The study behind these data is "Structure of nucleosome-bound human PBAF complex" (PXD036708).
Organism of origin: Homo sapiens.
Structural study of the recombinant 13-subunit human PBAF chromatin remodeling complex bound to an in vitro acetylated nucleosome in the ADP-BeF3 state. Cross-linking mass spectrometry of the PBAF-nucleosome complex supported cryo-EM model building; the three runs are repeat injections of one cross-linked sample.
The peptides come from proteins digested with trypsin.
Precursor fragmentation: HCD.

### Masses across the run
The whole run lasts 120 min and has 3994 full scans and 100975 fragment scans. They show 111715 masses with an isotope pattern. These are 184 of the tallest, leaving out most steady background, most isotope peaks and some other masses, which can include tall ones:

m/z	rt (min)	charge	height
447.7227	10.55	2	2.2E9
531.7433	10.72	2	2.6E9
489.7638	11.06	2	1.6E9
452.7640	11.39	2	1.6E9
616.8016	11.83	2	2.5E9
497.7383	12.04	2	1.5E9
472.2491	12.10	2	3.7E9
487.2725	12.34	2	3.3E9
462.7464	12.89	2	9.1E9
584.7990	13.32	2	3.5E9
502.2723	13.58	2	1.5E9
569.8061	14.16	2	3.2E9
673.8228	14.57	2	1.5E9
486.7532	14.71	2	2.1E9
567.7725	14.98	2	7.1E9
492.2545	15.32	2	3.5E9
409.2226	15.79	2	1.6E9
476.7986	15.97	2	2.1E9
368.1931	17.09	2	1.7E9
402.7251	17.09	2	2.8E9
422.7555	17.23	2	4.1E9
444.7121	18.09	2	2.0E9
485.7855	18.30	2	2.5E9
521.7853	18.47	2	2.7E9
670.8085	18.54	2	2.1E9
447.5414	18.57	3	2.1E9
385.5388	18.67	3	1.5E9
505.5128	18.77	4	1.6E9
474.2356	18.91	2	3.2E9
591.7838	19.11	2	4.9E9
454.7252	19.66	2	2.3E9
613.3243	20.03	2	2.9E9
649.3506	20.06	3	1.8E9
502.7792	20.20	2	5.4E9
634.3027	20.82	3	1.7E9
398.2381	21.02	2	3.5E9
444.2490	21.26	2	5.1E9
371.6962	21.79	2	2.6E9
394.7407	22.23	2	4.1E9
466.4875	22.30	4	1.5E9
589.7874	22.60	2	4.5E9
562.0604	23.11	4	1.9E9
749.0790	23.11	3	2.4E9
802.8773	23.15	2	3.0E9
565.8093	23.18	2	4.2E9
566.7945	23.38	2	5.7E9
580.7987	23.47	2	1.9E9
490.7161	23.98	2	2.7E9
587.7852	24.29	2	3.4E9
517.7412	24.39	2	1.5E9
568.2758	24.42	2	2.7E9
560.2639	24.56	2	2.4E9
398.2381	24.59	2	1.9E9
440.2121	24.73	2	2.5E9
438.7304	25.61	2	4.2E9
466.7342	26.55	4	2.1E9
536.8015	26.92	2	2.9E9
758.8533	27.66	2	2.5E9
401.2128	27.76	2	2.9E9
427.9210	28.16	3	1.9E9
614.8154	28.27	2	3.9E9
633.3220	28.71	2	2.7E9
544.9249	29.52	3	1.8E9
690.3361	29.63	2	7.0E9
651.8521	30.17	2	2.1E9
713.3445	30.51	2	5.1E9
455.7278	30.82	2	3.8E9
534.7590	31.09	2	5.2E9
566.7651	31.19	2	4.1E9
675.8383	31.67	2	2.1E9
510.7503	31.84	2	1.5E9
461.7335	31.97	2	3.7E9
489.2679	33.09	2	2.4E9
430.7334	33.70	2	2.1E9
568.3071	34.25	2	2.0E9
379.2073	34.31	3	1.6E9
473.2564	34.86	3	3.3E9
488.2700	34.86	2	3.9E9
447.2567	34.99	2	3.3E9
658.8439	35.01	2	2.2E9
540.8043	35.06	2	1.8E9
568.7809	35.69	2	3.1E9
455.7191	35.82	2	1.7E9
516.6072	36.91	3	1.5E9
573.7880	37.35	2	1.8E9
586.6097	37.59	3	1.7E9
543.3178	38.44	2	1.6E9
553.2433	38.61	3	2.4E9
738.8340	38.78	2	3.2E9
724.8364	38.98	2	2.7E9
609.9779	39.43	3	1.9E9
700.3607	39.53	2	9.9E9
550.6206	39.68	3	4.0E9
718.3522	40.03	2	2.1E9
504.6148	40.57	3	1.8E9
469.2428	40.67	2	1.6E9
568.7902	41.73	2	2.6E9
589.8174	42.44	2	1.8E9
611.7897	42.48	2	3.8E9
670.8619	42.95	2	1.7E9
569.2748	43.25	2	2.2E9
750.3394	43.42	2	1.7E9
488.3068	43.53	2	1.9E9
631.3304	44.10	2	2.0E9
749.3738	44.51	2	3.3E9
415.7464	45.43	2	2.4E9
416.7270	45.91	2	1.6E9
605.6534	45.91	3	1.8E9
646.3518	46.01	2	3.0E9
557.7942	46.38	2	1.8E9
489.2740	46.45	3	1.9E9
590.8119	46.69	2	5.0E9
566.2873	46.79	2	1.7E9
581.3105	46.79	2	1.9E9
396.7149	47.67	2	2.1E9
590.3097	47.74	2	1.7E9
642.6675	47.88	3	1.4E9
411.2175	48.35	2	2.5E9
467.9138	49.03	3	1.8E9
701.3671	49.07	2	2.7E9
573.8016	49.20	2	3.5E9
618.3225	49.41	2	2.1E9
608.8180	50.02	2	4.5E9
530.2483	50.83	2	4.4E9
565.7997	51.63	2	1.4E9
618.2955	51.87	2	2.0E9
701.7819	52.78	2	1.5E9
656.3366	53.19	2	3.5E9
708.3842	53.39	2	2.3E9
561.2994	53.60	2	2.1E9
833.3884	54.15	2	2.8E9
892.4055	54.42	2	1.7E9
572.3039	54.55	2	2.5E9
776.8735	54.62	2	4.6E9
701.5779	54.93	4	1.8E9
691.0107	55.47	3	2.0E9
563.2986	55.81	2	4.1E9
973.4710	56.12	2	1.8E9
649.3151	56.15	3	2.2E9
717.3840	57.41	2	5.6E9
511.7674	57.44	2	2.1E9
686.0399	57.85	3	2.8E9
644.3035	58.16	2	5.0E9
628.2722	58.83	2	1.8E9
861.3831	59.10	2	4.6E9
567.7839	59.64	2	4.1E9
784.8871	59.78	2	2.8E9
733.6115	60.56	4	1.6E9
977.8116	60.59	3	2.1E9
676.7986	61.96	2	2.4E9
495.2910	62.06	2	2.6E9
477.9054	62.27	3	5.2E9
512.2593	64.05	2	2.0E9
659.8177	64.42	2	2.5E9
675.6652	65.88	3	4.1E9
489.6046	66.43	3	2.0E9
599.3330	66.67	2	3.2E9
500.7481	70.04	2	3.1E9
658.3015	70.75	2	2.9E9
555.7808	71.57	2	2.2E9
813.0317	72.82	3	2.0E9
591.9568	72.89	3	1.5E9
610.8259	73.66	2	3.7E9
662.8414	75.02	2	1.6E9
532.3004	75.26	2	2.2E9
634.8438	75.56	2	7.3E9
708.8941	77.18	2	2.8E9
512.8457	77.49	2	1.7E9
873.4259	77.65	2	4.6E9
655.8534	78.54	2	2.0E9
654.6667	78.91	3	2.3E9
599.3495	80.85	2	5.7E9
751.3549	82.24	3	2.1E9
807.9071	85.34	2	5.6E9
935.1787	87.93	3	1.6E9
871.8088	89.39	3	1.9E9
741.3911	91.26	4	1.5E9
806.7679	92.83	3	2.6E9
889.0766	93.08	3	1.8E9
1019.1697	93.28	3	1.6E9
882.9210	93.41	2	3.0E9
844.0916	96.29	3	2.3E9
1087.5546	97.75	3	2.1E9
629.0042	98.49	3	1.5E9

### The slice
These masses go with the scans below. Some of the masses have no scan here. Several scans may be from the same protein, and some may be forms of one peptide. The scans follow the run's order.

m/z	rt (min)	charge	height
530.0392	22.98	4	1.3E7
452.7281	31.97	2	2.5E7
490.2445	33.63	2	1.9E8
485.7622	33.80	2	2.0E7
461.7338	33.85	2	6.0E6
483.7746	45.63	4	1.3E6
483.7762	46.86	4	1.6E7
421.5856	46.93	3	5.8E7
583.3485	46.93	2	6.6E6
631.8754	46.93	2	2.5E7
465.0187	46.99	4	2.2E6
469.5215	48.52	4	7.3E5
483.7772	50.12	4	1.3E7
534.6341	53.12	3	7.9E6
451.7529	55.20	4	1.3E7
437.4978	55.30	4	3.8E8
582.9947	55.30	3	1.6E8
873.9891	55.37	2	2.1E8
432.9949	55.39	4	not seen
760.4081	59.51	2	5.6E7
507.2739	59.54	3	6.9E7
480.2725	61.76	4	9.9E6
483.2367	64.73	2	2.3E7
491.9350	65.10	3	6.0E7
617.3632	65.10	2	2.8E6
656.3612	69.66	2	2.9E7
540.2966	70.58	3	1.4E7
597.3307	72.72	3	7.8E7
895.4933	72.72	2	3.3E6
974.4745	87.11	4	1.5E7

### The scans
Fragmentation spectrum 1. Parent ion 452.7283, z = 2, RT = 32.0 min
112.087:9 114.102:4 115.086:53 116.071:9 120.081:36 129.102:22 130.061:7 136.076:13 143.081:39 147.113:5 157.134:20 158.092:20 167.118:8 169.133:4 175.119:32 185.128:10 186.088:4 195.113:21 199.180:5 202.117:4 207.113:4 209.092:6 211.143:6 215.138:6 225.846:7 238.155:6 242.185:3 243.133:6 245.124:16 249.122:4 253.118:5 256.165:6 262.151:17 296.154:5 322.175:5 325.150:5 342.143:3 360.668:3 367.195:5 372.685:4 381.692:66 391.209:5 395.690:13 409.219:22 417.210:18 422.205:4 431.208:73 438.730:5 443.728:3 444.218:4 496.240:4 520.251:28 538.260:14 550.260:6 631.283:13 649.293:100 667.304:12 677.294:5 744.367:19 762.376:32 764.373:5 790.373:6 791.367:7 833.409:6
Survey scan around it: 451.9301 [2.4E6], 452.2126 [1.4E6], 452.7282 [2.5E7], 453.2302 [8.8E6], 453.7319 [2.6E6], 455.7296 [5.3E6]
Proposed peptides:
1. AALE[Dehydrated]EFSR 85%
2. another sequence or form 15%
Source protein: SWI/SNF complex subunit SMARCC1 (SMARCC1, Q92922)
Identified fragments: 175.119 -> y(1); 262.151 -> y(2); 409.219 -> y(3); 538.260 -> y(4); 649.293 -> y(5); 325.150 -> y(5)^2; 762.376 -> y(6); 381.692 -> y(6)^2; 833.409 -> y(7); 417.210 -> y(7)^2; 143.081 -> b(2); 256.165 -> b(3); 367.195 -> b(4); 496.240 -> b(5); 158.092 -> y(1)-17; 245.124 -> y(2)-17; 391.209 -> y(3)-18; 520.251 -> y(4)-18; 631.283 -> y(5)-18; 744.367 -> y(6)-18; 372.685 -> y(6)-18^2; 238.155 -> b(3)-18; 115.086 -> a(2); 443.728 -> prec-18^2; 444.218 -> prec-17^2; 157.134 -> int AL-28; 185.128 -> int AL; 112.087 -> imm. R-17; 120.081 -> imm. F

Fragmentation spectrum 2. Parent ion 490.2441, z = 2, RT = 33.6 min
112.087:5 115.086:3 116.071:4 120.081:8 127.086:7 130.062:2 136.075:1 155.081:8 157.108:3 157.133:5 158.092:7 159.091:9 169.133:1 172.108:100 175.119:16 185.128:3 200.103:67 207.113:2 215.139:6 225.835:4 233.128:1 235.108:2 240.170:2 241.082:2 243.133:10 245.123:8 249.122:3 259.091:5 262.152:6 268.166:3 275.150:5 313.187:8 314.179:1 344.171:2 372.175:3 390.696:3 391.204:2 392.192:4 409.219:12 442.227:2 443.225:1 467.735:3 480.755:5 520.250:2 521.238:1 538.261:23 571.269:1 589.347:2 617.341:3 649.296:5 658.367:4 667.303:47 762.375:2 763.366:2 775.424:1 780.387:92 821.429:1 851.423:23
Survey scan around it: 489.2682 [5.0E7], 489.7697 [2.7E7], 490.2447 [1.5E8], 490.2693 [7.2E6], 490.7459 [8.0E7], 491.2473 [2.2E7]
Relative to scan 1, the neutral mass is about 75.03 Da heavier. Shared peaks include that scan's y(1), y(2), y(3) and y(4). Moved by the same mass: that scan's b(4) to 442.227, b(5) to 571.269.
Proposed peptides:
1. [Carbamidomethyl]-AALEEFSR 85%
2. another sequence or form 15%
Source protein: SWI/SNF complex subunit SMARCC1 (SMARCC1, Q92922)
Identified fragments: 175.119 -> y(1); 262.152 -> y(2); 409.219 -> y(3); 538.261 -> y(4); 667.303 -> y(5); 780.387 -> y(6); 390.696 -> y(6)^2; 851.423 -> y(7); 200.103 -> b(2); 313.187 -> b(3); 442.227 -> b(4); 571.269 -> b(5); 157.108 -> y(1)-18; 158.092 -> y(1)-17; 245.123 -> y(2)-17; 391.204 -> y(3)-18; 392.192 -> y(3)-17; 520.250 -> y(4)-18; 521.238 -> y(4)-17; 649.296 -> y(5)-18; 762.375 -> y(6)-18; 763.366 -> y(6)-17; 172.108 -> a(2); 157.133 -> int AL-28; 185.128 -> int AL; 207.113 -> int FS-28; 215.139 -> int LE-28; 235.108 -> int FS; 241.082 -> int EE-18; 243.133 -> int LE; 259.091 -> int EE; 372.175 -> int LEE; 112.087 -> imm. R-17; 120.081 -> imm. F

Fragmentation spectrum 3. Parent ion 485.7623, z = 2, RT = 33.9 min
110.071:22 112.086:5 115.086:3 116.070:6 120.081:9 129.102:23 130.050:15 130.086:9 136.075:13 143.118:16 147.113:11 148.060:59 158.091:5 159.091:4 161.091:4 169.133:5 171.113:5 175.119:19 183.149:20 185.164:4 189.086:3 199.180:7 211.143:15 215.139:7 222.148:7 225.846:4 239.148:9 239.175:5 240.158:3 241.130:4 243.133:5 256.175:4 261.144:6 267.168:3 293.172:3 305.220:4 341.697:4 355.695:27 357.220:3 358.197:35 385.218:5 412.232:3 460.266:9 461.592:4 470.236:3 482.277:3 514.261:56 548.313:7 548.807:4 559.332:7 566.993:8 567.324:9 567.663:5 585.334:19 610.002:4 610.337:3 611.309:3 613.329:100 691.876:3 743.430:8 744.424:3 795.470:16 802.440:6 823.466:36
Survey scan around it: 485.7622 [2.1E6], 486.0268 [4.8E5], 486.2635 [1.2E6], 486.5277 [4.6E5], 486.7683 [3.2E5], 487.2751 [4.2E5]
Proposed peptides:
1. VREEVPLE 99%
Source protein: SWI/SNF complex subunit SMARCC1 (SMARCC1, Q92922)
Identified fragments: 148.060 -> y(1); 261.144 -> y(2); 358.197 -> y(3); 256.175 -> b(2); 385.218 -> b(3); 514.261 -> b(4); 613.329 -> b(5); 355.695 -> b(6)^2; 823.466 -> b(7); 412.232 -> b(7)^2; 130.050 -> y(1)-18; 243.133 -> y(2)-18; 239.148 -> b(2)-17; 357.220 -> a(3); 585.334 -> a(5); 795.470 -> a(7); 183.149 -> int PL-28; 211.143 -> int PL; 112.086 -> imm. R-17

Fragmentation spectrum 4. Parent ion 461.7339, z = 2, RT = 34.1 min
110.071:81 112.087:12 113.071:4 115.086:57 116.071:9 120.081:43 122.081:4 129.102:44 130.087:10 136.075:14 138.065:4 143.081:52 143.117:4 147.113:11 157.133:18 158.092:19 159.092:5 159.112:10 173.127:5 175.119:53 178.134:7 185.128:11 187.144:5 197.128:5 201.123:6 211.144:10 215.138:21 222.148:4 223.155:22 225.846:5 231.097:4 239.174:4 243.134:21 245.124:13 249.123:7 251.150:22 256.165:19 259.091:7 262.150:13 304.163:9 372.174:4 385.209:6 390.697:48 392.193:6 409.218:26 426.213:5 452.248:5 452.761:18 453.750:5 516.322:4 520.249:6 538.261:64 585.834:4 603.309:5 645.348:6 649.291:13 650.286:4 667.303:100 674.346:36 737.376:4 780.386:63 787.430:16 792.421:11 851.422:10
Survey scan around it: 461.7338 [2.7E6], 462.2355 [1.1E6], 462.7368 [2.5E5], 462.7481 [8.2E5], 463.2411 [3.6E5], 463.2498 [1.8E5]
Relative to scan 2, this peptide measures about 57.02 Da lighter. Recurring here: scan 2's y(1), y(2), y(3), y(4), y(5), y(6), y(6)^2 and y(7). Moved by the same mass: scan 2's b(2) to 143.081, b(3) to 256.165, b(4) to 385.209.
Proposed peptides:
1. AALEEFSR 99%
Source protein: SWI/SNF complex subunit SMARCC1 (SMARCC1, Q92922)
Identified fragments: 175.119 -> y(1); 262.150 -> y(2); 409.218 -> y(3); 538.261 -> y(4); 667.303 -> y(5); 780.386 -> y(6); 390.697 -> y(6)^2; 851.422 -> y(7); 426.213 -> y(7)^2; 143.081 -> b(2); 256.165 -> b(3); 385.209 -> b(4); 158.092 -> y(1)-17; 245.124 -> y(2)-17; 392.193 -> y(3)-17; 520.249 -> y(4)-18; 649.291 -> y(5)-18; 115.086 -> a(2); 157.133 -> int AL-28; 185.128 -> int AL; 215.138 -> int LE-28; 231.097 -> int EE-28; 243.134 -> int LE; 259.091 -> int EE; 372.174 -> int LEE; 112.087 -> imm. R-17; 120.081 -> imm. F

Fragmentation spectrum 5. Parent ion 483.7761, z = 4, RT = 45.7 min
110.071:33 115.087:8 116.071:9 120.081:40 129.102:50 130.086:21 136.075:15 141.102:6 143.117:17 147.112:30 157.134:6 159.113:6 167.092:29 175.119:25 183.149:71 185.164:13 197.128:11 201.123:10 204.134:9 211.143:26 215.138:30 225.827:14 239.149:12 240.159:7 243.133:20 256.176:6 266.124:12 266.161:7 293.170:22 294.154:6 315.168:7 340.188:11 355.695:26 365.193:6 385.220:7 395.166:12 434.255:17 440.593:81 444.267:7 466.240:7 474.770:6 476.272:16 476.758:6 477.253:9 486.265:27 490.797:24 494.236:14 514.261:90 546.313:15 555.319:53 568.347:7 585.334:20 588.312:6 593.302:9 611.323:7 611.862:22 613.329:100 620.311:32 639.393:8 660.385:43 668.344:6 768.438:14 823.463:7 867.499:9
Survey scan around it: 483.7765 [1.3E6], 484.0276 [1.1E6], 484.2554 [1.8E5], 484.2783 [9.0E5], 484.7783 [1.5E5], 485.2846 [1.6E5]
Proposed peptides:
1. VREEVPLELVEAHVK[Carbamidomethyl]K 45%
2. VREEVPLELVEAH[Carbamidomethyl]VKK 25%
3. another sequence or form 30%
Source protein: SWI/SNF complex subunit SMARCC1 (SMARCC1, Q92922), if the peptide is right
Identified fragments under the best match: 147.112 -> y(1); 639.393 -> y(5); 768.438 -> y(6); 867.499 -> y(7); 434.255 -> y(7)^2; 490.797 -> y(8)^2; 555.319 -> y(9)^2; 611.862 -> y(10)^2; 660.385 -> y(11)^2; 440.593 -> y(11)^3; 256.176 -> b(2); 385.220 -> b(3); 514.261 -> b(4); 613.329 -> b(5); 355.695 -> b(6)^2; 823.463 -> b(7); 476.758 -> b(8)^2; 129.102 -> y(1)-18; 130.086 -> y(1)-17; 546.313 -> y(9)-18^2; 239.149 -> b(2)-17; 120.081 -> b(2)-17^2; 486.265 -> a(4); 585.334 -> a(5); 183.149 -> int PL-28; 197.128 -> int VP; 211.143 -> int PL; 215.138 -> int LE-28; 243.133 -> int LE; 340.188 -> int PLE; 110.071 -> imm. H

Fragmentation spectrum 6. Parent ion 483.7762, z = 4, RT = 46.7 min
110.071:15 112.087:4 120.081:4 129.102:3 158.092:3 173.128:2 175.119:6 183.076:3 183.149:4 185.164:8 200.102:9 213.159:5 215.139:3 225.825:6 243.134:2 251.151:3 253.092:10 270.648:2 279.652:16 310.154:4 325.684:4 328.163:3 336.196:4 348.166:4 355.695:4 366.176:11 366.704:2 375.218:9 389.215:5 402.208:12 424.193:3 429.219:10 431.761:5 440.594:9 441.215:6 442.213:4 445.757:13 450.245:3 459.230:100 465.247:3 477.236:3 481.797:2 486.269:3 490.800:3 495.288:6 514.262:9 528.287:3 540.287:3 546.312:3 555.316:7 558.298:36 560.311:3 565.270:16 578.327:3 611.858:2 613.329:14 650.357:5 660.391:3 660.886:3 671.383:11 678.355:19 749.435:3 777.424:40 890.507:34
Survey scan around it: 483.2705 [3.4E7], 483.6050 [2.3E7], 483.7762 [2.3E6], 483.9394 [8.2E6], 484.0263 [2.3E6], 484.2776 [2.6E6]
Proposed peptides:
1. VREEVPLELVEAHVK[Carbamidomethyl]K 20%
2. VREEVPLELVEAH[Carbamidomethyl]VKK 10%
3. another sequence or form 70%
Source protein: SWI/SNF complex subunit SMARCC1 (SMARCC1, Q92922), if the peptide is right
Identified fragments under the best match: 490.800 -> y(8)^2; 555.316 -> y(9)^2; 611.858 -> y(10)^2; 660.391 -> y(11)^2; 440.594 -> y(11)^3; 514.262 -> b(4); 613.329 -> b(5); 355.695 -> b(6)^2; 129.102 -> y(1)-18; 481.797 -> y(8)-18^2; 546.312 -> y(9)-18^2; 120.081 -> b(2)-17^2; 486.269 -> a(4); 110.071 -> imm. H; 112.087 -> imm. R-17

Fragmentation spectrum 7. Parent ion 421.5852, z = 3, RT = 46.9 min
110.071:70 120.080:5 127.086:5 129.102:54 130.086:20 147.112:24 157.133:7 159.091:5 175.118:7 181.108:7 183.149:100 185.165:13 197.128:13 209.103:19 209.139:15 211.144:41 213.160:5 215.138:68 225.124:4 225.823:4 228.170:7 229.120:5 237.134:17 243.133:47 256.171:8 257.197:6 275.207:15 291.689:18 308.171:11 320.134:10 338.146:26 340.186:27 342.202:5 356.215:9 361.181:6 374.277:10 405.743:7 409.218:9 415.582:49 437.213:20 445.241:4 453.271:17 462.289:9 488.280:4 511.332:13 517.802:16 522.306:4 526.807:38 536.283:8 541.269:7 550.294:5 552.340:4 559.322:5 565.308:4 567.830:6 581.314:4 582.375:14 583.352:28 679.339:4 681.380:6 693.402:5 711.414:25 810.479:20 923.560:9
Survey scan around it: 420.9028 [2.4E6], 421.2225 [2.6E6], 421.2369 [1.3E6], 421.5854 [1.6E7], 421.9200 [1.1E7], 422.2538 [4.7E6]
Proposed peptides:
1. PLELVEAHVKK 99%
Source protein: SWI/SNF complex subunit SMARCC1 (SMARCC1, Q92922)
Identified fragments: 147.112 -> y(1); 275.207 -> y(2); 374.277 -> y(3); 511.332 -> y(4); 256.171 -> y(4)^2; 582.375 -> y(5); 291.689 -> y(5)^2; 711.414 -> y(6); 356.215 -> y(6)^2; 810.479 -> y(7); 405.743 -> y(7)^2; 923.560 -> y(8); 462.289 -> y(8)^2; 526.807 -> y(9)^2; 583.352 -> y(10)^2; 211.144 -> b(2); 340.186 -> b(3); 453.271 -> b(4); 552.340 -> b(5); 681.380 -> b(6); 445.241 -> b(8)^2; 129.102 -> y(1)-18; 130.086 -> y(1)-17; 257.197 -> y(2)-18; 693.402 -> y(6)-18; 517.802 -> y(9)-18^2; 183.149 -> a(2); 415.582 -> prec-18^3; 181.108 -> int AH-28; 185.165 -> int LV-28; 209.103 -> int AH; 209.139 -> int HV-28; 213.160 -> int LV; 215.138 -> int LE-28; 225.124 -> int LE-18; 228.170 -> int VK; 229.120 -> int VE; 237.134 -> int HV; 243.133 -> int LE; 308.171 -> int AHV; 320.134 -> int EAH-18; 338.146 -> int EAH; 342.202 -> int ELV; 437.213 -> int VEAH; 110.071 -> imm. H

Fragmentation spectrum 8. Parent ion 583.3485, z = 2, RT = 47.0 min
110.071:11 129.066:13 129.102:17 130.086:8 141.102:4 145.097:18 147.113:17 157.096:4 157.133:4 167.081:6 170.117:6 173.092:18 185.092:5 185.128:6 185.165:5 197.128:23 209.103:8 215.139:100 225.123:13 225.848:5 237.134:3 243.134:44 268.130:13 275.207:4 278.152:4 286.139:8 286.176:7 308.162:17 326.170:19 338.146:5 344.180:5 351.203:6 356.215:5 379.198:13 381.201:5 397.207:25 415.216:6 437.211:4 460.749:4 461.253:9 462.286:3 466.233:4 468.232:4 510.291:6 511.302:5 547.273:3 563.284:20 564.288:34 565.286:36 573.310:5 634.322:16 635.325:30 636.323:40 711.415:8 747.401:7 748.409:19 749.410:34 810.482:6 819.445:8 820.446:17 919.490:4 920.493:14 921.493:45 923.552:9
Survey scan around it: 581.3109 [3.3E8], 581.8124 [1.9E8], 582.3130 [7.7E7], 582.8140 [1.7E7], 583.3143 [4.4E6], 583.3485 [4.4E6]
Compared with scan 7, the neutral mass is about 97.05 Da lighter. The two peak together, so the shorter may have broken off the longer in the ion source. Recurring here: that scan's y(1), y(2), y(6), y(7) and y(8)^2. Moved by the same mass: that scan's b(3) to 243.134 (b(2) here), b(4) to 356.215 (b(3) here).
Proposed peptides:
1. LELVEAHVKK 99%
Source protein: SWI/SNF complex subunit SMARCC1 (SMARCC1, Q92922)
Identified fragments: 147.113 -> y(1); 275.207 -> y(2); 711.415 -> y(6); 810.482 -> y(7); 462.286 -> y(8)^2; 243.134 -> b(2); 356.215 -> b(3); 510.291 -> b(9)^2; 129.102 -> y(1)-18; 130.086 -> y(1)-17; 225.123 -> b(2)-18; 215.139 -> a(2); 338.146 -> int EAH; 437.211 -> int VEAH; 110.071 -> imm. H

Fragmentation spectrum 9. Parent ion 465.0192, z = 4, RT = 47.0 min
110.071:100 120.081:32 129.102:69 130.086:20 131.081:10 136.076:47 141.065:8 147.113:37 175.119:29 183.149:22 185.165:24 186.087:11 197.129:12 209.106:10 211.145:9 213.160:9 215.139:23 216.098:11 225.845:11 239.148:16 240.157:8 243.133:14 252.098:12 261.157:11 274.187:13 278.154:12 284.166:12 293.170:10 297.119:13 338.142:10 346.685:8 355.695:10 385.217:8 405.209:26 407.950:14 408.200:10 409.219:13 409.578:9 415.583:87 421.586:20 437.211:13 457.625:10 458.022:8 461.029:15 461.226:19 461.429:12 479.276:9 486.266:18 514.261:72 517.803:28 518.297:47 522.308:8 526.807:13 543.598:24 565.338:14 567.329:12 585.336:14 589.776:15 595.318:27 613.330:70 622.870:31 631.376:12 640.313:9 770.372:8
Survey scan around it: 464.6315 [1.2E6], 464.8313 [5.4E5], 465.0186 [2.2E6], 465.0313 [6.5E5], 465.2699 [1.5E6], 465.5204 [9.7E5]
Proposed peptides:
1. VREEVPLELVE[Dehydrated]AHVKK 20%
2. VREEVPLE[Dehydrated]LVEAHVKK 20%
3. another sequence or form 60%
Source protein: SWI/SNF complex subunit SMARCC1 (SMARCC1, Q92922), if the peptide is right
Identified fragments under the best match: 147.113 -> y(1); 517.803 -> y(9)^2; 622.870 -> y(11)^2; 415.583 -> y(11)^3; 385.217 -> b(3); 514.261 -> b(4); 613.330 -> b(5); 355.695 -> b(6)^2; 129.102 -> y(1)-18; 130.086 -> y(1)-17; 239.148 -> b(2)-17; 120.081 -> b(2)-17^2; 595.318 -> b(5)-18; 346.685 -> b(6)-18^2; 486.266 -> a(4); 585.336 -> a(5); 183.149 -> int PL-28; 185.165 -> int LV-28; 197.129 -> int VP; 211.145 -> int PL; 213.160 -> int LV; 215.139 -> int LE-28; 243.133 -> int LE; 110.071 -> imm. H

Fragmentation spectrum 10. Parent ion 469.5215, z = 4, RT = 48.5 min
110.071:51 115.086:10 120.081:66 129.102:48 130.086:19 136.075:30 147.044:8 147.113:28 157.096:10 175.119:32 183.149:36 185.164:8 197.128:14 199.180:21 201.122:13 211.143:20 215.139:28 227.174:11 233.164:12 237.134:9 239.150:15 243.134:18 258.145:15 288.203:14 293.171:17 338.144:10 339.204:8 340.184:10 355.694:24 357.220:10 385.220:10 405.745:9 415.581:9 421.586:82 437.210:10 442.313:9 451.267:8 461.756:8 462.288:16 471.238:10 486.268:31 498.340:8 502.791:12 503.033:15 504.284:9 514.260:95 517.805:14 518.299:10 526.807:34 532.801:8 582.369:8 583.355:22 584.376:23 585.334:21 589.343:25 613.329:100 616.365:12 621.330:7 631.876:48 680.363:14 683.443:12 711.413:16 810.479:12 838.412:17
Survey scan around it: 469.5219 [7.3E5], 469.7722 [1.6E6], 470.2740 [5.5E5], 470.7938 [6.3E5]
Relative to scan 7, the neutral mass is about 612.32 Da heavier. Shared peaks include that scan's y(1), y(5), y(6), y(7), y(7)^2, y(8)^2, y(9)^2 and y(10)^2.
Proposed peptides:
1. VREEVPLELVEAHVKK 99%
Source protein: SWI/SNF complex subunit SMARCC1 (SMARCC1, Q92922)
Identified fragments: 147.113 -> y(1); 582.369 -> y(5); 711.413 -> y(6); 810.479 -> y(7); 405.745 -> y(7)^2; 462.288 -> y(8)^2; 526.807 -> y(9)^2; 583.355 -> y(10)^2; 631.876 -> y(11)^2; 421.586 -> y(11)^3; 385.220 -> b(3); 514.260 -> b(4); 613.329 -> b(5); 355.694 -> b(6)^2; 129.102 -> y(1)-18; 130.086 -> y(1)-17; 517.805 -> y(9)-18^2; 518.299 -> y(9)-17^2; 239.150 -> b(2)-17; 120.081 -> b(2)-17^2; 357.220 -> a(3); 486.268 -> a(4); 585.334 -> a(5); 183.149 -> int PL-28; 197.128 -> int VP; 211.143 -> int PL; 215.139 -> int LE-28; 237.134 -> int HV; 243.134 -> int LE; 338.144 -> int EAH; 340.184 -> int PLE; 437.210 -> int VEAH; 110.071 -> imm. H

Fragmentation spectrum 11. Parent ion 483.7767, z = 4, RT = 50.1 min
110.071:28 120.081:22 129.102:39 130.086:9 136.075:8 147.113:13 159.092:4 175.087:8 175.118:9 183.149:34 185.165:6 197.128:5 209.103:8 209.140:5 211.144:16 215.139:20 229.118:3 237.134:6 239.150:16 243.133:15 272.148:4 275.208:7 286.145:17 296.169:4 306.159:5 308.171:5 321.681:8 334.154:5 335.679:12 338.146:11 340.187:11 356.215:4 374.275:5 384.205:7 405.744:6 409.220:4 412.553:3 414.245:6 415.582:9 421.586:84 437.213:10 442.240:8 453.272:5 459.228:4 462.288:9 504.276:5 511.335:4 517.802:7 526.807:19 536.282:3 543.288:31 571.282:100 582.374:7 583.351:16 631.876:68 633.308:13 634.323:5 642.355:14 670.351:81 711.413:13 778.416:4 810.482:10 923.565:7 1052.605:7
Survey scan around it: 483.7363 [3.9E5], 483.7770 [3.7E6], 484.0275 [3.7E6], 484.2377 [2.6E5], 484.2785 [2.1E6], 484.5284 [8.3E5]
Against scan 10, this peptide measures about 57.02 Da heavier. Shared peaks include scan 10's y(6), y(7), y(7)^2, y(8)^2, y(9)^2, y(10)^2, y(11)^2 and y(11)^3. Moved by the same mass, divided by the ion's charge: scan 10's b(3) to 442.240, b(4) to 571.282, b(5) to 670.351, b(6)^2 to 384.205.
Proposed peptides:
1. [Carbamidomethyl]-VREEVPLELVEAHVKK 55%
2. VRE[Carbamidomethyl]EVPLELVEAHVKK 15%
3. another sequence or form 30%
Source protein: SWI/SNF complex subunit SMARCC1 (SMARCC1, Q92922), if the peptide is right
Identified fragments under the best match: 147.113 -> y(1); 275.208 -> y(2); 374.275 -> y(3); 511.335 -> y(4); 582.374 -> y(5); 711.413 -> y(6); 810.482 -> y(7); 405.744 -> y(7)^2; 923.565 -> y(8); 462.288 -> y(8)^2; 1052.605 -> y(9); 526.807 -> y(9)^2; 583.351 -> y(10)^2; 631.876 -> y(11)^2; 421.586 -> y(11)^3; 442.240 -> b(3); 571.282 -> b(4); 286.145 -> b(4)^2; 670.351 -> b(5); 335.679 -> b(5)^2; 384.205 -> b(6)^2; 130.086 -> y(1)-17; 517.802 -> y(9)-18^2; 296.169 -> b(2)-17; 129.102 -> a(1); 414.245 -> a(3); 543.288 -> a(4); 642.355 -> a(5); 183.149 -> int PL-28; 197.128 -> int VP; 209.103 -> int AH; 209.140 -> int HV-28; 211.144 -> int PL; 215.139 -> int LE-28; 229.118 -> int EV; 237.134 -> int HV; 243.133 -> int LE; 308.171 -> int AHV; 338.146 -> int EAH; 340.187 -> int PLE; 356.215 -> int LEL; 437.213 -> int VEAH; 453.272 -> int PLEL; 110.071 -> imm. H

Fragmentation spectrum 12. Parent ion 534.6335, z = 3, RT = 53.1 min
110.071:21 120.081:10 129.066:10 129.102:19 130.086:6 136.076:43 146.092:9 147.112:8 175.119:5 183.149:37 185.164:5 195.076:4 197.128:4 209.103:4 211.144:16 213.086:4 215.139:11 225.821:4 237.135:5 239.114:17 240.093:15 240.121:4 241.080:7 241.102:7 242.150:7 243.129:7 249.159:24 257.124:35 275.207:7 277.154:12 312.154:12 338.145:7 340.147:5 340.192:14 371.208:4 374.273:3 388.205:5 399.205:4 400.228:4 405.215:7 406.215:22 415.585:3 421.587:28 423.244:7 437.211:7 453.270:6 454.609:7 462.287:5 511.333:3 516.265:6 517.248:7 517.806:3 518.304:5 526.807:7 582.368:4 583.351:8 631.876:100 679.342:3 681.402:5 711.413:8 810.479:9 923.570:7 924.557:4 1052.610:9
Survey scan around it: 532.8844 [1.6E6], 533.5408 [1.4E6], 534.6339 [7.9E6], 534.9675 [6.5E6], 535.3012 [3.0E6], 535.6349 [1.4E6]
Proposed peptides:
1. EE[Dehydrated]VPLELVEAHVKK 45%
2. E[Dehydrated]EVPLELVEAHVKK 45%
Source protein: SWI/SNF complex subunit SMARCC1 (SMARCC1, Q92922)
Identified fragments under the best match: 147.112 -> y(1); 275.207 -> y(2); 374.273 -> y(3); 511.333 -> y(4); 582.368 -> y(5); 711.413 -> y(6); 810.479 -> y(7); 923.570 -> y(8); 462.287 -> y(8)^2; 1052.610 -> y(9); 526.807 -> y(9)^2; 583.351 -> y(10)^2; 631.876 -> y(11)^2; 421.587 -> y(11)^3; 681.402 -> y(12)^2; 454.609 -> y(12)^3; 241.080 -> b(2); 340.147 -> b(3); 437.211 -> b(4); 679.342 -> b(6); 129.102 -> y(1)-18; 130.086 -> y(1)-17; 517.806 -> y(9)-18^2; 518.304 -> y(9)-17^2; 213.086 -> a(2); 312.154 -> a(3); 338.145 -> int EAH; 453.270 -> int PLEL; 110.071 -> imm. H

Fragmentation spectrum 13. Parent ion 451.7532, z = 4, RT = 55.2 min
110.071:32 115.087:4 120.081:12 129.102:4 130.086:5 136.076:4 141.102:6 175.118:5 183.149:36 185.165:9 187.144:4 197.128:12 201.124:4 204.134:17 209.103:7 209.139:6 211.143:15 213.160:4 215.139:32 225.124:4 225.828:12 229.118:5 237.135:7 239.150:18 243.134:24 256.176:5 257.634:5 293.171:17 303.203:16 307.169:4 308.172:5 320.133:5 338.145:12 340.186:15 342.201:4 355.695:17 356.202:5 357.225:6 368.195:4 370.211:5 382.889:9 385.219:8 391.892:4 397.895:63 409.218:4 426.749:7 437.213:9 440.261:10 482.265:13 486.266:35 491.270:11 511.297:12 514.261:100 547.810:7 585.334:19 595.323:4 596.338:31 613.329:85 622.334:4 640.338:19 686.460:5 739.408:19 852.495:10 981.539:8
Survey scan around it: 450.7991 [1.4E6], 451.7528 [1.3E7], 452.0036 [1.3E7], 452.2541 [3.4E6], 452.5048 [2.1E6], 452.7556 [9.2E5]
Proposed peptides: unidentified

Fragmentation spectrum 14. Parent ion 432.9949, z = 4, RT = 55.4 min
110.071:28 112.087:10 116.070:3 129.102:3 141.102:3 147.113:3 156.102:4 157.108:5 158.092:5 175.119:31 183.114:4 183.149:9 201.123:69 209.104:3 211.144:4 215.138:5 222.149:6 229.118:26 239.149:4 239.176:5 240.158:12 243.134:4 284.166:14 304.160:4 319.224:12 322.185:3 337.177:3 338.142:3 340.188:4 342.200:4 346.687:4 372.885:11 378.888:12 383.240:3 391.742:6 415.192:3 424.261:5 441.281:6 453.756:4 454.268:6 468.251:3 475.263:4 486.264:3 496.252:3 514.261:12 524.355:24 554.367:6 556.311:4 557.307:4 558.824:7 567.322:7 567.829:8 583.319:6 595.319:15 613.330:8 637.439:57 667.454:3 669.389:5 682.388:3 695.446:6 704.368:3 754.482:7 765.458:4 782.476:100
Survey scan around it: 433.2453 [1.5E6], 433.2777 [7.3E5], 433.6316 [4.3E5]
Against scan 10, the neutral mass is about 146.11 Da lighter. The peaks in common include that scan's b(4), b(5) and y(1). Shifted by that mass, divided by the ion's charge: scan 10's y(9)^2 to 453.756 (y(8)^2 here), y(11)^2 to 558.824 (y(10)^2 here), y(11)^3 to 372.885 (y(10)^3 here).
Proposed peptides:
1. VREEVPLE[Dehydrated]LVEAHVK 65%
2. another sequence or form 35%
Source protein: SWI/SNF complex subunit SMARCC1 (SMARCC1, Q92922), if the peptide is right
Identified fragments: 147.113 -> y(1); 383.240 -> y(3); 583.319 -> y(5); 682.388 -> y(6); 453.756 -> y(8)^2; 558.824 -> y(10)^2; 372.885 -> y(10)^3; 514.261 -> b(4); 613.330 -> b(5); 129.102 -> y(1)-18; 239.149 -> b(2)-17; 496.252 -> b(4)-18; 595.319 -> b(5)-18; 346.687 -> b(6)-18^2; 486.264 -> a(4); 110.071 -> imm. H; 112.087 -> imm. R-17

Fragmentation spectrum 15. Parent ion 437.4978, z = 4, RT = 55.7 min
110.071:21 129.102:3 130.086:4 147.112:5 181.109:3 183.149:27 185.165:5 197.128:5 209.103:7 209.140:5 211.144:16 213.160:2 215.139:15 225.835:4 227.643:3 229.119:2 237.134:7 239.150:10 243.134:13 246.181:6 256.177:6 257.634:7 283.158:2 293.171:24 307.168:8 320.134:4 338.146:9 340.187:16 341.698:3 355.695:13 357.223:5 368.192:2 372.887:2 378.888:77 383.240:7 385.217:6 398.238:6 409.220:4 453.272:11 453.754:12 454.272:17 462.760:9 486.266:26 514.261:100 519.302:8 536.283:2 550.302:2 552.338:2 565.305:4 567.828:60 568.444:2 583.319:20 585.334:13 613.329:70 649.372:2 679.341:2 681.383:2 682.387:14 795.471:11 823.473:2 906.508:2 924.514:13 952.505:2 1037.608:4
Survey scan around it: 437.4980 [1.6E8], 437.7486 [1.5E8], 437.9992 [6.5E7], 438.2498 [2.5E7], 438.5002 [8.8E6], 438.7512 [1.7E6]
Against scan 10, this peptide measures about 128.09 Da lighter. Shared peaks include scan 10's b(3), b(4), b(5), b(6)^2 and y(1). Shifted by that mass, divided by the ion's charge: that scan's y(5) to 454.272 (y(4) here), y(6) to 583.319 (y(5) here), y(7) to 682.387 (y(6) here), y(7)^2 to 341.698 (y(6)^2 here), y(8)^2 to 398.238 (y(7)^2 here).
Proposed peptides:
1. VREEVPLELVEAHVK 99%
Source protein: SWI/SNF complex subunit SMARCC1 (SMARCC1, Q92922)
Identified fragments: 147.112 -> y(1); 246.181 -> y(2); 383.240 -> y(3); 454.272 -> y(4); 227.643 -> y(4)^2; 583.319 -> y(5); 682.387 -> y(6); 341.698 -> y(6)^2; 795.471 -> y(7); 398.238 -> y(7)^2; 924.514 -> y(8); 462.760 -> y(8)^2; 519.302 -> y(9)^2; 567.828 -> y(10)^2; 378.888 -> y(10)^3; 256.177 -> b(2); 385.217 -> b(3); 514.261 -> b(4); 257.634 -> b(4)^2; 613.329 -> b(5); 307.168 -> b(5)^2; 355.695 -> b(6)^2; 823.473 -> b(7); 952.505 -> b(8); 129.102 -> y(1)-18; 130.086 -> y(1)-17; 565.305 -> y(5)-18; 283.158 -> y(5)-18^2; 906.508 -> y(8)-18; 453.754 -> y(8)-18^2; 239.150 -> b(2)-17; 368.192 -> b(3)-17; 357.223 -> a(3); 486.266 -> a(4); 585.334 -> a(5); 181.109 -> int AH-28; 183.149 -> int PL-28; 185.165 -> int LV-28; 197.128 -> int VP; 209.103 -> int AH; 209.140 -> int HV-28; 211.144 -> int PL; 213.160 -> int LV; 215.139 -> int LE-28; 229.119 -> int EV; 237.134 -> int HV; 243.134 -> int LE; 320.134 -> int EAH-18; 338.146 -> int EAH; 340.187 -> int PLE; 453.272 -> int PLEL; 552.338 -> int PLELV; 681.383 -> int PLELVE; 110.071 -> imm. H

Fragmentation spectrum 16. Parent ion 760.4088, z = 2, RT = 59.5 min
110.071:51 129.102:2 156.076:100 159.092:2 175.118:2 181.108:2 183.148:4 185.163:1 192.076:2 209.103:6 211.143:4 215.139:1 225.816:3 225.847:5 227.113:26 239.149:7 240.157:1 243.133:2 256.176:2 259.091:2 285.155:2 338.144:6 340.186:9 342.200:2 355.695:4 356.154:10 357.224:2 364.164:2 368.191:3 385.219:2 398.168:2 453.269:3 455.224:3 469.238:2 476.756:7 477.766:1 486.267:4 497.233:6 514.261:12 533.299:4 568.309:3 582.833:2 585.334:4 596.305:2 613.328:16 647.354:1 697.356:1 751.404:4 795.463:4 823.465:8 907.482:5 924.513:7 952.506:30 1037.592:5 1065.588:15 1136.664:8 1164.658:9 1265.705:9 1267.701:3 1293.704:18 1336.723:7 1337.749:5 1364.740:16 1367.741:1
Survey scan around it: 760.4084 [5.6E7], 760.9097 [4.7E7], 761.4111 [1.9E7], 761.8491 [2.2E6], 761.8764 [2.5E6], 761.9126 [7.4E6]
Compared with scan 15, this peptide measures about 227.16 Da lighter. Recurring here: scan 15's b(2), b(3), b(4), b(5), b(6)^2, b(7) and b(8). Shifted by that mass: scan 15's y(3) to 156.076 (y(1) here), y(4) to 227.113 (y(2) here), y(5) to 356.154 (y(3) here), y(6) to 455.224 (y(4) here), y(7) to 568.309 (y(5) here).
Proposed peptides:
1. VREEVPLELVEAH 99%
Source protein: SWI/SNF complex subunit SMARCC1 (SMARCC1, Q92922)
Identified fragments: 156.076 -> y(1); 227.113 -> y(2); 356.154 -> y(3); 455.224 -> y(4); 568.309 -> y(5); 697.356 -> y(6); 907.482 -> y(8); 256.176 -> b(2); 385.219 -> b(3); 514.261 -> b(4); 613.328 -> b(5); 355.695 -> b(6)^2; 823.465 -> b(7); 952.506 -> b(8); 476.756 -> b(8)^2; 1065.588 -> b(9); 533.299 -> b(9)^2; 1164.658 -> b(10); 582.833 -> b(10)^2; 1293.704 -> b(11); 647.354 -> b(11)^2; 1364.740 -> b(12); 209.103 -> y(2)-18; 338.144 -> y(3)-18; 239.149 -> b(2)-17; 368.191 -> b(3)-17; 497.233 -> b(4)-17; 596.305 -> b(5)-17; 357.224 -> a(3); 486.267 -> a(4); 585.334 -> a(5); 924.513 -> a(8); 1037.592 -> a(9); 1136.664 -> a(10); 1265.705 -> a(11); 751.404 -> prec-18^2; 183.148 -> int PL-28; 211.143 -> int PL; 215.139 -> int LE-28; 243.133 -> int LE; 259.091 -> int EE; 340.186 -> int PLE; 342.200 -> int ELV; 453.269 -> int PLEL; 110.071 -> imm. H

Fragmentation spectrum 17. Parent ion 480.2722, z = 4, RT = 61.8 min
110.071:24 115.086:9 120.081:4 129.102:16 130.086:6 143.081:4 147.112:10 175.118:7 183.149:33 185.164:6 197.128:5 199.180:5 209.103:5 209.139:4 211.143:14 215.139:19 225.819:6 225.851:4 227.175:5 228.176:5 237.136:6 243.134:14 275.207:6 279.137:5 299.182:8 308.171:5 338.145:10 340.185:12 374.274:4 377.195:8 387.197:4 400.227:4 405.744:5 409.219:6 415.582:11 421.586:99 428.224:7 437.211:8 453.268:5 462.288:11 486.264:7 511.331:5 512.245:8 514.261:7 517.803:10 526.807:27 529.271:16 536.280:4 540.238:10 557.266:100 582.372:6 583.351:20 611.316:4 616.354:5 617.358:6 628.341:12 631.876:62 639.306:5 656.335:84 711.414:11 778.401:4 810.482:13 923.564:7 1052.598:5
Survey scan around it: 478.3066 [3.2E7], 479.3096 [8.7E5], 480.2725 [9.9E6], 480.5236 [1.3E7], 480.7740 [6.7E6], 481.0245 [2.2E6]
Relative to scan 10, the neutral mass is about 43.00 Da heavier. The peaks in common include scan 10's y(6), y(7), y(7)^2, y(8)^2, y(9)^2, y(10)^2, y(11)^2 and y(11)^3. Shifted by that mass, divided by the ion's charge: scan 10's b(3) to 428.224, b(4) to 557.266, b(5) to 656.335, b(6)^2 to 377.195.
Proposed peptides:
1. [Carbamyl]-VREEVPLELVEAHVKK 90%
Source protein: SWI/SNF complex subunit SMARCC1 (SMARCC1, Q92922)
Identified fragments: 147.112 -> y(1); 275.207 -> y(2); 374.274 -> y(3); 511.331 -> y(4); 582.372 -> y(5); 711.414 -> y(6); 810.482 -> y(7); 405.744 -> y(7)^2; 923.564 -> y(8); 462.288 -> y(8)^2; 1052.598 -> y(9); 526.807 -> y(9)^2; 583.351 -> y(10)^2; 631.876 -> y(11)^2; 421.586 -> y(11)^3; 143.081 -> b(1); 299.182 -> b(2); 428.224 -> b(3); 557.266 -> b(4); 279.137 -> b(4)^2; 656.335 -> b(5); 377.195 -> b(6)^2; 129.102 -> y(1)-18; 130.086 -> y(1)-17; 517.803 -> y(9)-18^2; 540.238 -> b(4)-17; 639.306 -> b(5)-17; 115.086 -> a(1); 400.227 -> a(3); 529.271 -> a(4); 628.341 -> a(5); 183.149 -> int PL-28; 197.128 -> int VP; 209.103 -> int AH; 209.139 -> int HV-28; 211.143 -> int PL; 215.139 -> int LE-28; 237.136 -> int HV; 243.134 -> int LE; 308.171 -> int AHV; 338.145 -> int EAH; 340.185 -> int PLE; 437.211 -> int VEAH; 453.268 -> int PLEL; 514.261 -> int REEV; 110.071 -> imm. H

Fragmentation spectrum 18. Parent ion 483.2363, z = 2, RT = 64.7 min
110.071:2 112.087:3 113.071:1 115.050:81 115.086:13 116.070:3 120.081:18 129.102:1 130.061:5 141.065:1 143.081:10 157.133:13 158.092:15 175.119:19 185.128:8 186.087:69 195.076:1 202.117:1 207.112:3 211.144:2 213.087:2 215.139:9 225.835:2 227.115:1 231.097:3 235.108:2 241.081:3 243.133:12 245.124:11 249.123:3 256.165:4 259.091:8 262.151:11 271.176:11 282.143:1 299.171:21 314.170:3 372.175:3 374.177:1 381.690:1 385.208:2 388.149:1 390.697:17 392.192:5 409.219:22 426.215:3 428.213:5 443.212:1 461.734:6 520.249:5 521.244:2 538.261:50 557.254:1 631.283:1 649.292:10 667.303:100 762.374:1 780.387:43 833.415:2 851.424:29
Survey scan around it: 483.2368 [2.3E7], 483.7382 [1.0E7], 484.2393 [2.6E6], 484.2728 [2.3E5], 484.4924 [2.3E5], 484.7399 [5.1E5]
Relative to scan 2, this peptide measures about 14.02 Da lighter. Shared peaks include that scan's y(1), y(2), y(3), y(4), y(5), y(6), y(6)^2 and y(7). Moved by the same mass: that scan's b(2) to 186.087, b(3) to 299.171, b(4) to 428.213, b(5) to 557.254.
Proposed peptides:
1. [Carbamyl]-AALEEFSR 90%
Source protein: SWI/SNF complex subunit SMARCC1 (SMARCC1, Q92922)
Identified fragments: 175.119 -> y(1); 262.151 -> y(2); 409.219 -> y(3); 538.261 -> y(4); 667.303 -> y(5); 780.387 -> y(6); 390.697 -> y(6)^2; 851.424 -> y(7); 426.215 -> y(7)^2; 115.050 -> b(1); 186.087 -> b(2); 299.171 -> b(3); 428.213 -> b(4); 557.254 -> b(5); 245.124 -> y(2)-17; 392.192 -> y(3)-17; 520.249 -> y(4)-18; 649.292 -> y(5)-18; 762.374 -> y(6)-18; 381.690 -> y(6)-18^2; 833.415 -> y(7)-18; 158.092 -> a(2); 271.176 -> a(3); 157.133 -> int AL-28; 185.128 -> int AL; 207.112 -> int FS-28; 215.139 -> int LE-28; 231.097 -> int EE-28; 235.108 -> int FS; 241.081 -> int EE-18; 243.133 -> int LE; 259.091 -> int EE; 314.170 -> int ALE; 372.175 -> int LEE; 443.212 -> int ALEE; 112.087 -> imm. R-17; 120.081 -> imm. F

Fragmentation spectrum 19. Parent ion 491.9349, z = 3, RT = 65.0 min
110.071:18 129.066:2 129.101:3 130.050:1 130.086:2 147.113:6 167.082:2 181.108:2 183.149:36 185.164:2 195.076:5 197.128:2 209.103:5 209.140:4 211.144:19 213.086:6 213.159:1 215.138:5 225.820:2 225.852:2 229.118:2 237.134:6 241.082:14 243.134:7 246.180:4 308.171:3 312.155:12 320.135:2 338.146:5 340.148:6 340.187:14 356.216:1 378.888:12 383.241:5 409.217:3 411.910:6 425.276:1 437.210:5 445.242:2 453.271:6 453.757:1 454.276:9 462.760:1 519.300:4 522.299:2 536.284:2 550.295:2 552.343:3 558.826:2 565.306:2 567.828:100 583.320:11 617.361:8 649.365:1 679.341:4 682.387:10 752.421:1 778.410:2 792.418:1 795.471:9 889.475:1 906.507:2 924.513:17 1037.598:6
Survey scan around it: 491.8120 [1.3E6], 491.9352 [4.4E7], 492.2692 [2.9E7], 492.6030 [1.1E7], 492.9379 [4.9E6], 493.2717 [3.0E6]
Relative to scan 15, this peptide measures about 273.18 Da lighter. Shared peaks include scan 15's y(5), y(6), y(7), y(8), y(8)^2, y(9)^2, y(10)^2 and y(10)^3. Shifted by that mass: that scan's b(4) to 241.082 (b(2) here), b(5) to 340.148 (b(3) here).
Proposed peptides:
1. EE[Dehydrated]VPLELVEAHVK 55%
2. E[Dehydrated]EVPLELVEAHVK 35%
Source protein: SWI/SNF complex subunit SMARCC1 (SMARCC1, Q92922)
Identified fragments under the best match: 147.113 -> y(1); 246.180 -> y(2); 383.241 -> y(3); 454.276 -> y(4); 583.320 -> y(5); 682.387 -> y(6); 795.471 -> y(7); 924.513 -> y(8); 462.760 -> y(8)^2; 1037.598 -> y(9); 519.300 -> y(9)^2; 567.828 -> y(10)^2; 378.888 -> y(10)^3; 617.361 -> y(11)^2; 411.910 -> y(11)^3; 241.082 -> b(2); 340.148 -> b(3); 792.418 -> b(7); 129.101 -> y(1)-18; 130.086 -> y(1)-17; 565.306 -> y(5)-18; 906.507 -> y(8)-18; 453.757 -> y(8)-18^2; 558.826 -> y(10)-18^2; 213.086 -> a(2); 312.155 -> a(3); 181.108 -> int AH-28; 183.149 -> int PL-28; 185.164 -> int LV-28; 197.128 -> int VP; 209.103 -> int AH; 209.140 -> int HV-28; 211.144 -> int PL; 213.159 -> int LV; 215.138 -> int LE-28; 229.118 -> int VE; 237.134 -> int HV; 243.134 -> int LE; 308.171 -> int AHV; 320.135 -> int EAH-18; 338.146 -> int EAH; 340.187 -> int PLE; 356.216 -> int LEL; 437.210 -> int VEAH; 453.271 -> int PLEL; 110.071 -> imm. H

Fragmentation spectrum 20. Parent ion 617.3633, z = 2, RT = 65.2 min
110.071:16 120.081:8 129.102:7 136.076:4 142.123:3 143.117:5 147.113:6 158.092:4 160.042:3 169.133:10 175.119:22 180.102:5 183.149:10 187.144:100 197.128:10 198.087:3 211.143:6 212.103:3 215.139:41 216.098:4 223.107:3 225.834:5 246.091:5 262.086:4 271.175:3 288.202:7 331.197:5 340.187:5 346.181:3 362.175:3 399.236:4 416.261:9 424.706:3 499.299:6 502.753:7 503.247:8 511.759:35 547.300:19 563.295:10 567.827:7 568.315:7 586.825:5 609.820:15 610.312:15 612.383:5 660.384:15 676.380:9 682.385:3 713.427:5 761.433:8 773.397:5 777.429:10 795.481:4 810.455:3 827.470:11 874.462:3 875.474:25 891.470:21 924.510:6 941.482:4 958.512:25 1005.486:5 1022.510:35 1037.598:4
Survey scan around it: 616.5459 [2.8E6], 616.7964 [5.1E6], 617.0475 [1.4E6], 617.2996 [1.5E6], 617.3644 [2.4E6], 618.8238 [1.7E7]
Relative to scan 15, the neutral mass is about 513.25 Da lighter. Recurring here: that scan's y(1), y(6), y(7), y(8) and y(10)^2.
Proposed peptides:
1. VPLELVEAHVK 80%
2. another sequence or form 20%
Source protein: SWI/SNF complex subunit SMARCC1 (SMARCC1, Q92922), if the peptide is right
Identified fragments: 147.113 -> y(1); 682.385 -> y(6); 795.481 -> y(7); 924.510 -> y(8); 1037.598 -> y(9); 567.827 -> y(10)^2; 197.128 -> b(2); 129.102 -> y(1)-18; 169.133 -> a(2); 110.071 -> imm. H

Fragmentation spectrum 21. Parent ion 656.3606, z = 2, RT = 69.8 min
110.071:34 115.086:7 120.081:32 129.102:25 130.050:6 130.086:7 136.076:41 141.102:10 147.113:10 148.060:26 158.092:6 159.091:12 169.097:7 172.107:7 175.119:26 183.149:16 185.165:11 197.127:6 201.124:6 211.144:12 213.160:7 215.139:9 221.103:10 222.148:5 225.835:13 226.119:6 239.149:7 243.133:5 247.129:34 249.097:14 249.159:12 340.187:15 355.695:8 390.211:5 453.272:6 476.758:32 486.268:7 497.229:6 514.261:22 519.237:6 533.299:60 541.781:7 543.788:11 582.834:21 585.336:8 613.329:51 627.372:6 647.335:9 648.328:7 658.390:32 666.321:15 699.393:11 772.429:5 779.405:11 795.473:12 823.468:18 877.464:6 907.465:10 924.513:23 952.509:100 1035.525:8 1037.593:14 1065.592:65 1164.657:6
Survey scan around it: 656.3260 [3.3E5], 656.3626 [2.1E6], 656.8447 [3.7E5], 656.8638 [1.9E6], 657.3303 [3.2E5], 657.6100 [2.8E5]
Compared with scan 16, the neutral mass is about 208.10 Da lighter. Recurring here: scan 16's b(6)^2, b(7), b(8), b(8)^2, b(9), b(9)^2, b(10) and b(10)^2. Moved by the same mass: that scan's y(3) to 148.060 (y(1) here), y(4) to 247.129 (y(2) here), y(8) to 699.393 (y(6) here).
Proposed peptides:
1. VREEVPLELVE 99%
Source protein: SWI/SNF complex subunit SMARCC1 (SMARCC1, Q92922)
Identified fragments: 148.060 -> y(1); 247.129 -> y(2); 699.393 -> y(6); 514.261 -> b(4); 613.329 -> b(5); 355.695 -> b(6)^2; 823.468 -> b(7); 952.509 -> b(8); 476.758 -> b(8)^2; 1065.592 -> b(9); 533.299 -> b(9)^2; 1164.657 -> b(10); 582.834 -> b(10)^2; 130.050 -> y(1)-18; 239.149 -> b(2)-17; 486.268 -> a(4); 585.336 -> a(5); 795.473 -> a(7); 924.513 -> a(8); 1037.593 -> a(9); 183.149 -> int PL-28; 185.165 -> int LV-28; 197.127 -> int VP; 211.144 -> int PL; 213.160 -> int LV; 215.139 -> int LE-28; 243.133 -> int LE; 340.187 -> int PLE; 453.272 -> int PLEL

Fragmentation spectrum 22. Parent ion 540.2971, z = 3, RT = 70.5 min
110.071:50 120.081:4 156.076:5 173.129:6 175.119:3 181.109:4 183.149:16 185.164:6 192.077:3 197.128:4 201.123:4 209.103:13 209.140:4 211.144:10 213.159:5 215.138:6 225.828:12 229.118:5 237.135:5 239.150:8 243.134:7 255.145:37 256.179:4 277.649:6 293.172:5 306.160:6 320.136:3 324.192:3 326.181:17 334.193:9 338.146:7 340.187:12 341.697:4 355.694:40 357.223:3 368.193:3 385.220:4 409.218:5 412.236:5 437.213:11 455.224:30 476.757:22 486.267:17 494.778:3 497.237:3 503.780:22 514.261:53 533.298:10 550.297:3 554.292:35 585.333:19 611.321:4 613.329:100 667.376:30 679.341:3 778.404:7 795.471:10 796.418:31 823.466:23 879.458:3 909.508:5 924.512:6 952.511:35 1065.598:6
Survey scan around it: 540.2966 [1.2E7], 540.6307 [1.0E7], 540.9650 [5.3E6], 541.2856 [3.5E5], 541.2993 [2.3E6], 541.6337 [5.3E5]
Against scan 16, this peptide measures about 99.07 Da heavier. Recurring here: that scan's b(4), b(5), b(6)^2, b(7), b(8), b(8)^2, b(9) and b(9)^2. Moved by the same mass: that scan's y(1) to 255.145 (y(2) here), y(2) to 326.181 (y(3) here), y(3) to 455.224 (y(4) here), y(4) to 554.292 (y(5) here), y(5) to 667.376 (y(6) here).
Proposed peptides:
1. VREEVPLELVEAHV 99%
Source protein: SWI/SNF complex subunit SMARCC1 (SMARCC1, Q92922)
Identified fragments: 255.145 -> y(2); 326.181 -> y(3); 455.224 -> y(4); 554.292 -> y(5); 277.649 -> y(5)^2; 667.376 -> y(6); 334.193 -> y(6)^2; 796.418 -> y(7); 909.508 -> y(8); 503.780 -> y(9)^2; 256.179 -> b(2); 385.220 -> b(3); 514.261 -> b(4); 613.329 -> b(5); 355.694 -> b(6)^2; 823.466 -> b(7); 412.236 -> b(7)^2; 952.511 -> b(8); 476.757 -> b(8)^2; 1065.598 -> b(9); 533.298 -> b(9)^2; 237.135 -> y(2)-18; 437.213 -> y(4)-18; 778.404 -> y(7)-18; 494.778 -> y(9)-18^2; 239.150 -> b(2)-17; 368.193 -> b(3)-17; 497.237 -> b(4)-17; 357.223 -> a(3); 486.267 -> a(4); 585.333 -> a(5); 795.471 -> a(7); 924.512 -> a(8); 181.109 -> int AH-28; 183.149 -> int PL-28; 185.164 -> int LV-28; 197.128 -> int VP; 201.123 -> int EV-28; 209.103 -> int AH; 211.144 -> int PL; 213.159 -> int LV; 215.138 -> int LE-28; 229.118 -> int EV; 243.134 -> int LE; 320.136 -> int EAH-18; 338.146 -> int EAH; 340.187 -> int PLE; 110.071 -> imm. H

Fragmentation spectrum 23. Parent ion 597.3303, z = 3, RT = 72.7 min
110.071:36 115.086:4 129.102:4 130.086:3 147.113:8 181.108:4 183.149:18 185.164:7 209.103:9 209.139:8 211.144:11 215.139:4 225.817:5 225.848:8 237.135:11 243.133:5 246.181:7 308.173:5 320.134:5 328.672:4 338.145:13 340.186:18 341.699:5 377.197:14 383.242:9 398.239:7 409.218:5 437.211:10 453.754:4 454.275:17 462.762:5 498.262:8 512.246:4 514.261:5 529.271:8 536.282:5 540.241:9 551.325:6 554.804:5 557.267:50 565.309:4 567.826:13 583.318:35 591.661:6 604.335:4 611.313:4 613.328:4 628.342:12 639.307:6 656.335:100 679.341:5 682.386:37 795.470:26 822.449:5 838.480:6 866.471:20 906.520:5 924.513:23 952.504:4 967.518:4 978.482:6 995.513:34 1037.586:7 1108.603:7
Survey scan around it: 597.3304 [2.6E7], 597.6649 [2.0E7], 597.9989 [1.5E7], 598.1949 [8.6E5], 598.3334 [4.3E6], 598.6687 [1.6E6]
Relative to scan 15, this peptide measures about 43.01 Da heavier. Shared peaks include that scan's y(5), y(6), y(6)^2, y(7), y(7)^2, y(8), y(8)^2 and y(10)^2. Shifted by that mass, divided by the ion's charge: scan 15's b(4) to 557.267, b(5) to 656.335, b(5)^2 to 328.672, b(6)^2 to 377.197, b(7) to 866.471.
Proposed peptides:
1. [Carbamyl]-VREEVPLELVEAHVK 85%
2. another sequence or form 15%
Source protein: SWI/SNF complex subunit SMARCC1 (SMARCC1, Q92922)
Identified fragments: 147.113 -> y(1); 246.181 -> y(2); 383.242 -> y(3); 454.275 -> y(4); 583.318 -> y(5); 682.386 -> y(6); 341.699 -> y(6)^2; 795.470 -> y(7); 398.239 -> y(7)^2; 924.513 -> y(8); 462.762 -> y(8)^2; 1037.586 -> y(9); 567.826 -> y(10)^2; 557.267 -> b(4); 656.335 -> b(5); 328.672 -> b(5)^2; 377.197 -> b(6)^2; 866.471 -> b(7); 995.513 -> b(8); 498.262 -> b(8)^2; 1108.603 -> b(9); 554.804 -> b(9)^2; 604.335 -> b(10)^2; 822.449 -> b(14)^2; 129.102 -> y(1)-18; 130.086 -> y(1)-17; 565.309 -> y(5)-18; 453.754 -> y(8)-18^2; 540.241 -> b(4)-17; 639.307 -> b(5)-17; 978.482 -> b(8)-17; 115.086 -> a(1); 529.271 -> a(4); 628.342 -> a(5); 838.480 -> a(7); 967.518 -> a(8); 591.661 -> prec-17^3; 181.108 -> int AH-28; 183.149 -> int PL-28; 209.103 -> int AH; 209.139 -> int HV-28; 211.144 -> int PL; 215.139 -> int LE-28; 237.135 -> int HV; 243.133 -> int LE; 308.173 -> int AHV; 320.134 -> int EAH-18; 338.145 -> int EAH; 340.186 -> int PLE; 437.211 -> int VEAH; 514.261 -> int REEV; 110.071 -> imm. H

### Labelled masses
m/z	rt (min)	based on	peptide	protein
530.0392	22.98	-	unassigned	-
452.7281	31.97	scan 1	AALE[Dehydrated]EFSR	SMARCC1
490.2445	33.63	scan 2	[Carbamidomethyl]-AALEEFSR	SMARCC1
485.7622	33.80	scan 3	VREEVPLE	SMARCC1
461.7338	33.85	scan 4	AALEEFSR	SMARCC1
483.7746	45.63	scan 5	VREEVPLELVEAHVK[Carbamidomethyl]K (only a guess)	SMARCC1, if the peptide is right
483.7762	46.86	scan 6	VREEVPLELVEAHVK[Carbamidomethyl]K (only a guess)	SMARCC1, if the peptide is right
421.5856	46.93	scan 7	PLELVEAHVKK	SMARCC1
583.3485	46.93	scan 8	LELVEAHVKK	SMARCC1
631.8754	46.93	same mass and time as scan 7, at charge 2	PLELVEAHVKK	SMARCC1
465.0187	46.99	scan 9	VREEVPLELVE[Dehydrated]AHVKK (only a guess)	SMARCC1, if the peptide is right
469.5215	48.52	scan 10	VREEVPLELVEAHVKK	SMARCC1
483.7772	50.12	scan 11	[Carbamidomethyl]-VREEVPLELVEAHVKK (uncertain)	SMARCC1, if the peptide is right
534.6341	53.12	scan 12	EE[Dehydrated]VPLELVEAHVKK (site uncertain)	SMARCC1
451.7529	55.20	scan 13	unassigned	-
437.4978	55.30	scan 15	VREEVPLELVEAHVK	SMARCC1
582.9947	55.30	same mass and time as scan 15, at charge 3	VREEVPLELVEAHVK	SMARCC1
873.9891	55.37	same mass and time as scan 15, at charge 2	VREEVPLELVEAHVK	SMARCC1
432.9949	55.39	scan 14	VREEVPLE[Dehydrated]LVEAHVK (uncertain)	SMARCC1, if the peptide is right
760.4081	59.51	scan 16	VREEVPLELVEAH	SMARCC1
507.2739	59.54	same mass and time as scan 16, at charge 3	VREEVPLELVEAH	SMARCC1
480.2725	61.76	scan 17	[Carbamyl]-VREEVPLELVEAHVKK	SMARCC1
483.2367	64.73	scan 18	[Carbamyl]-AALEEFSR	SMARCC1
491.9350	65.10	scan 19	EE[Dehydrated]VPLELVEAHVK (site uncertain)	SMARCC1
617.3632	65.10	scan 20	VPLELVEAHVK (uncertain)	SMARCC1, if the peptide is right
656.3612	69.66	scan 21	VREEVPLELVE	SMARCC1
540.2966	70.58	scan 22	VREEVPLELVEAHV	SMARCC1
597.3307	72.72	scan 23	[Carbamyl]-VREEVPLELVEAHVK	SMARCC1
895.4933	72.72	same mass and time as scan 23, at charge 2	[Carbamyl]-VREEVPLELVEAHVK	SMARCC1
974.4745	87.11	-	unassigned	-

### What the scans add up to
- Scans 1, 2, 3, 4, 7, 8, 10, 12, 15, 16, 17, 18, 19, 21, 22 and 23: 11 peptides of SWI/SNF complex subunit SMARCC1 (SMARCC1, Q92922). These scans cover residues 717-740 of its 1105 residues. Scans 5, 6, 9, 11, 14 and 20 may belong here too.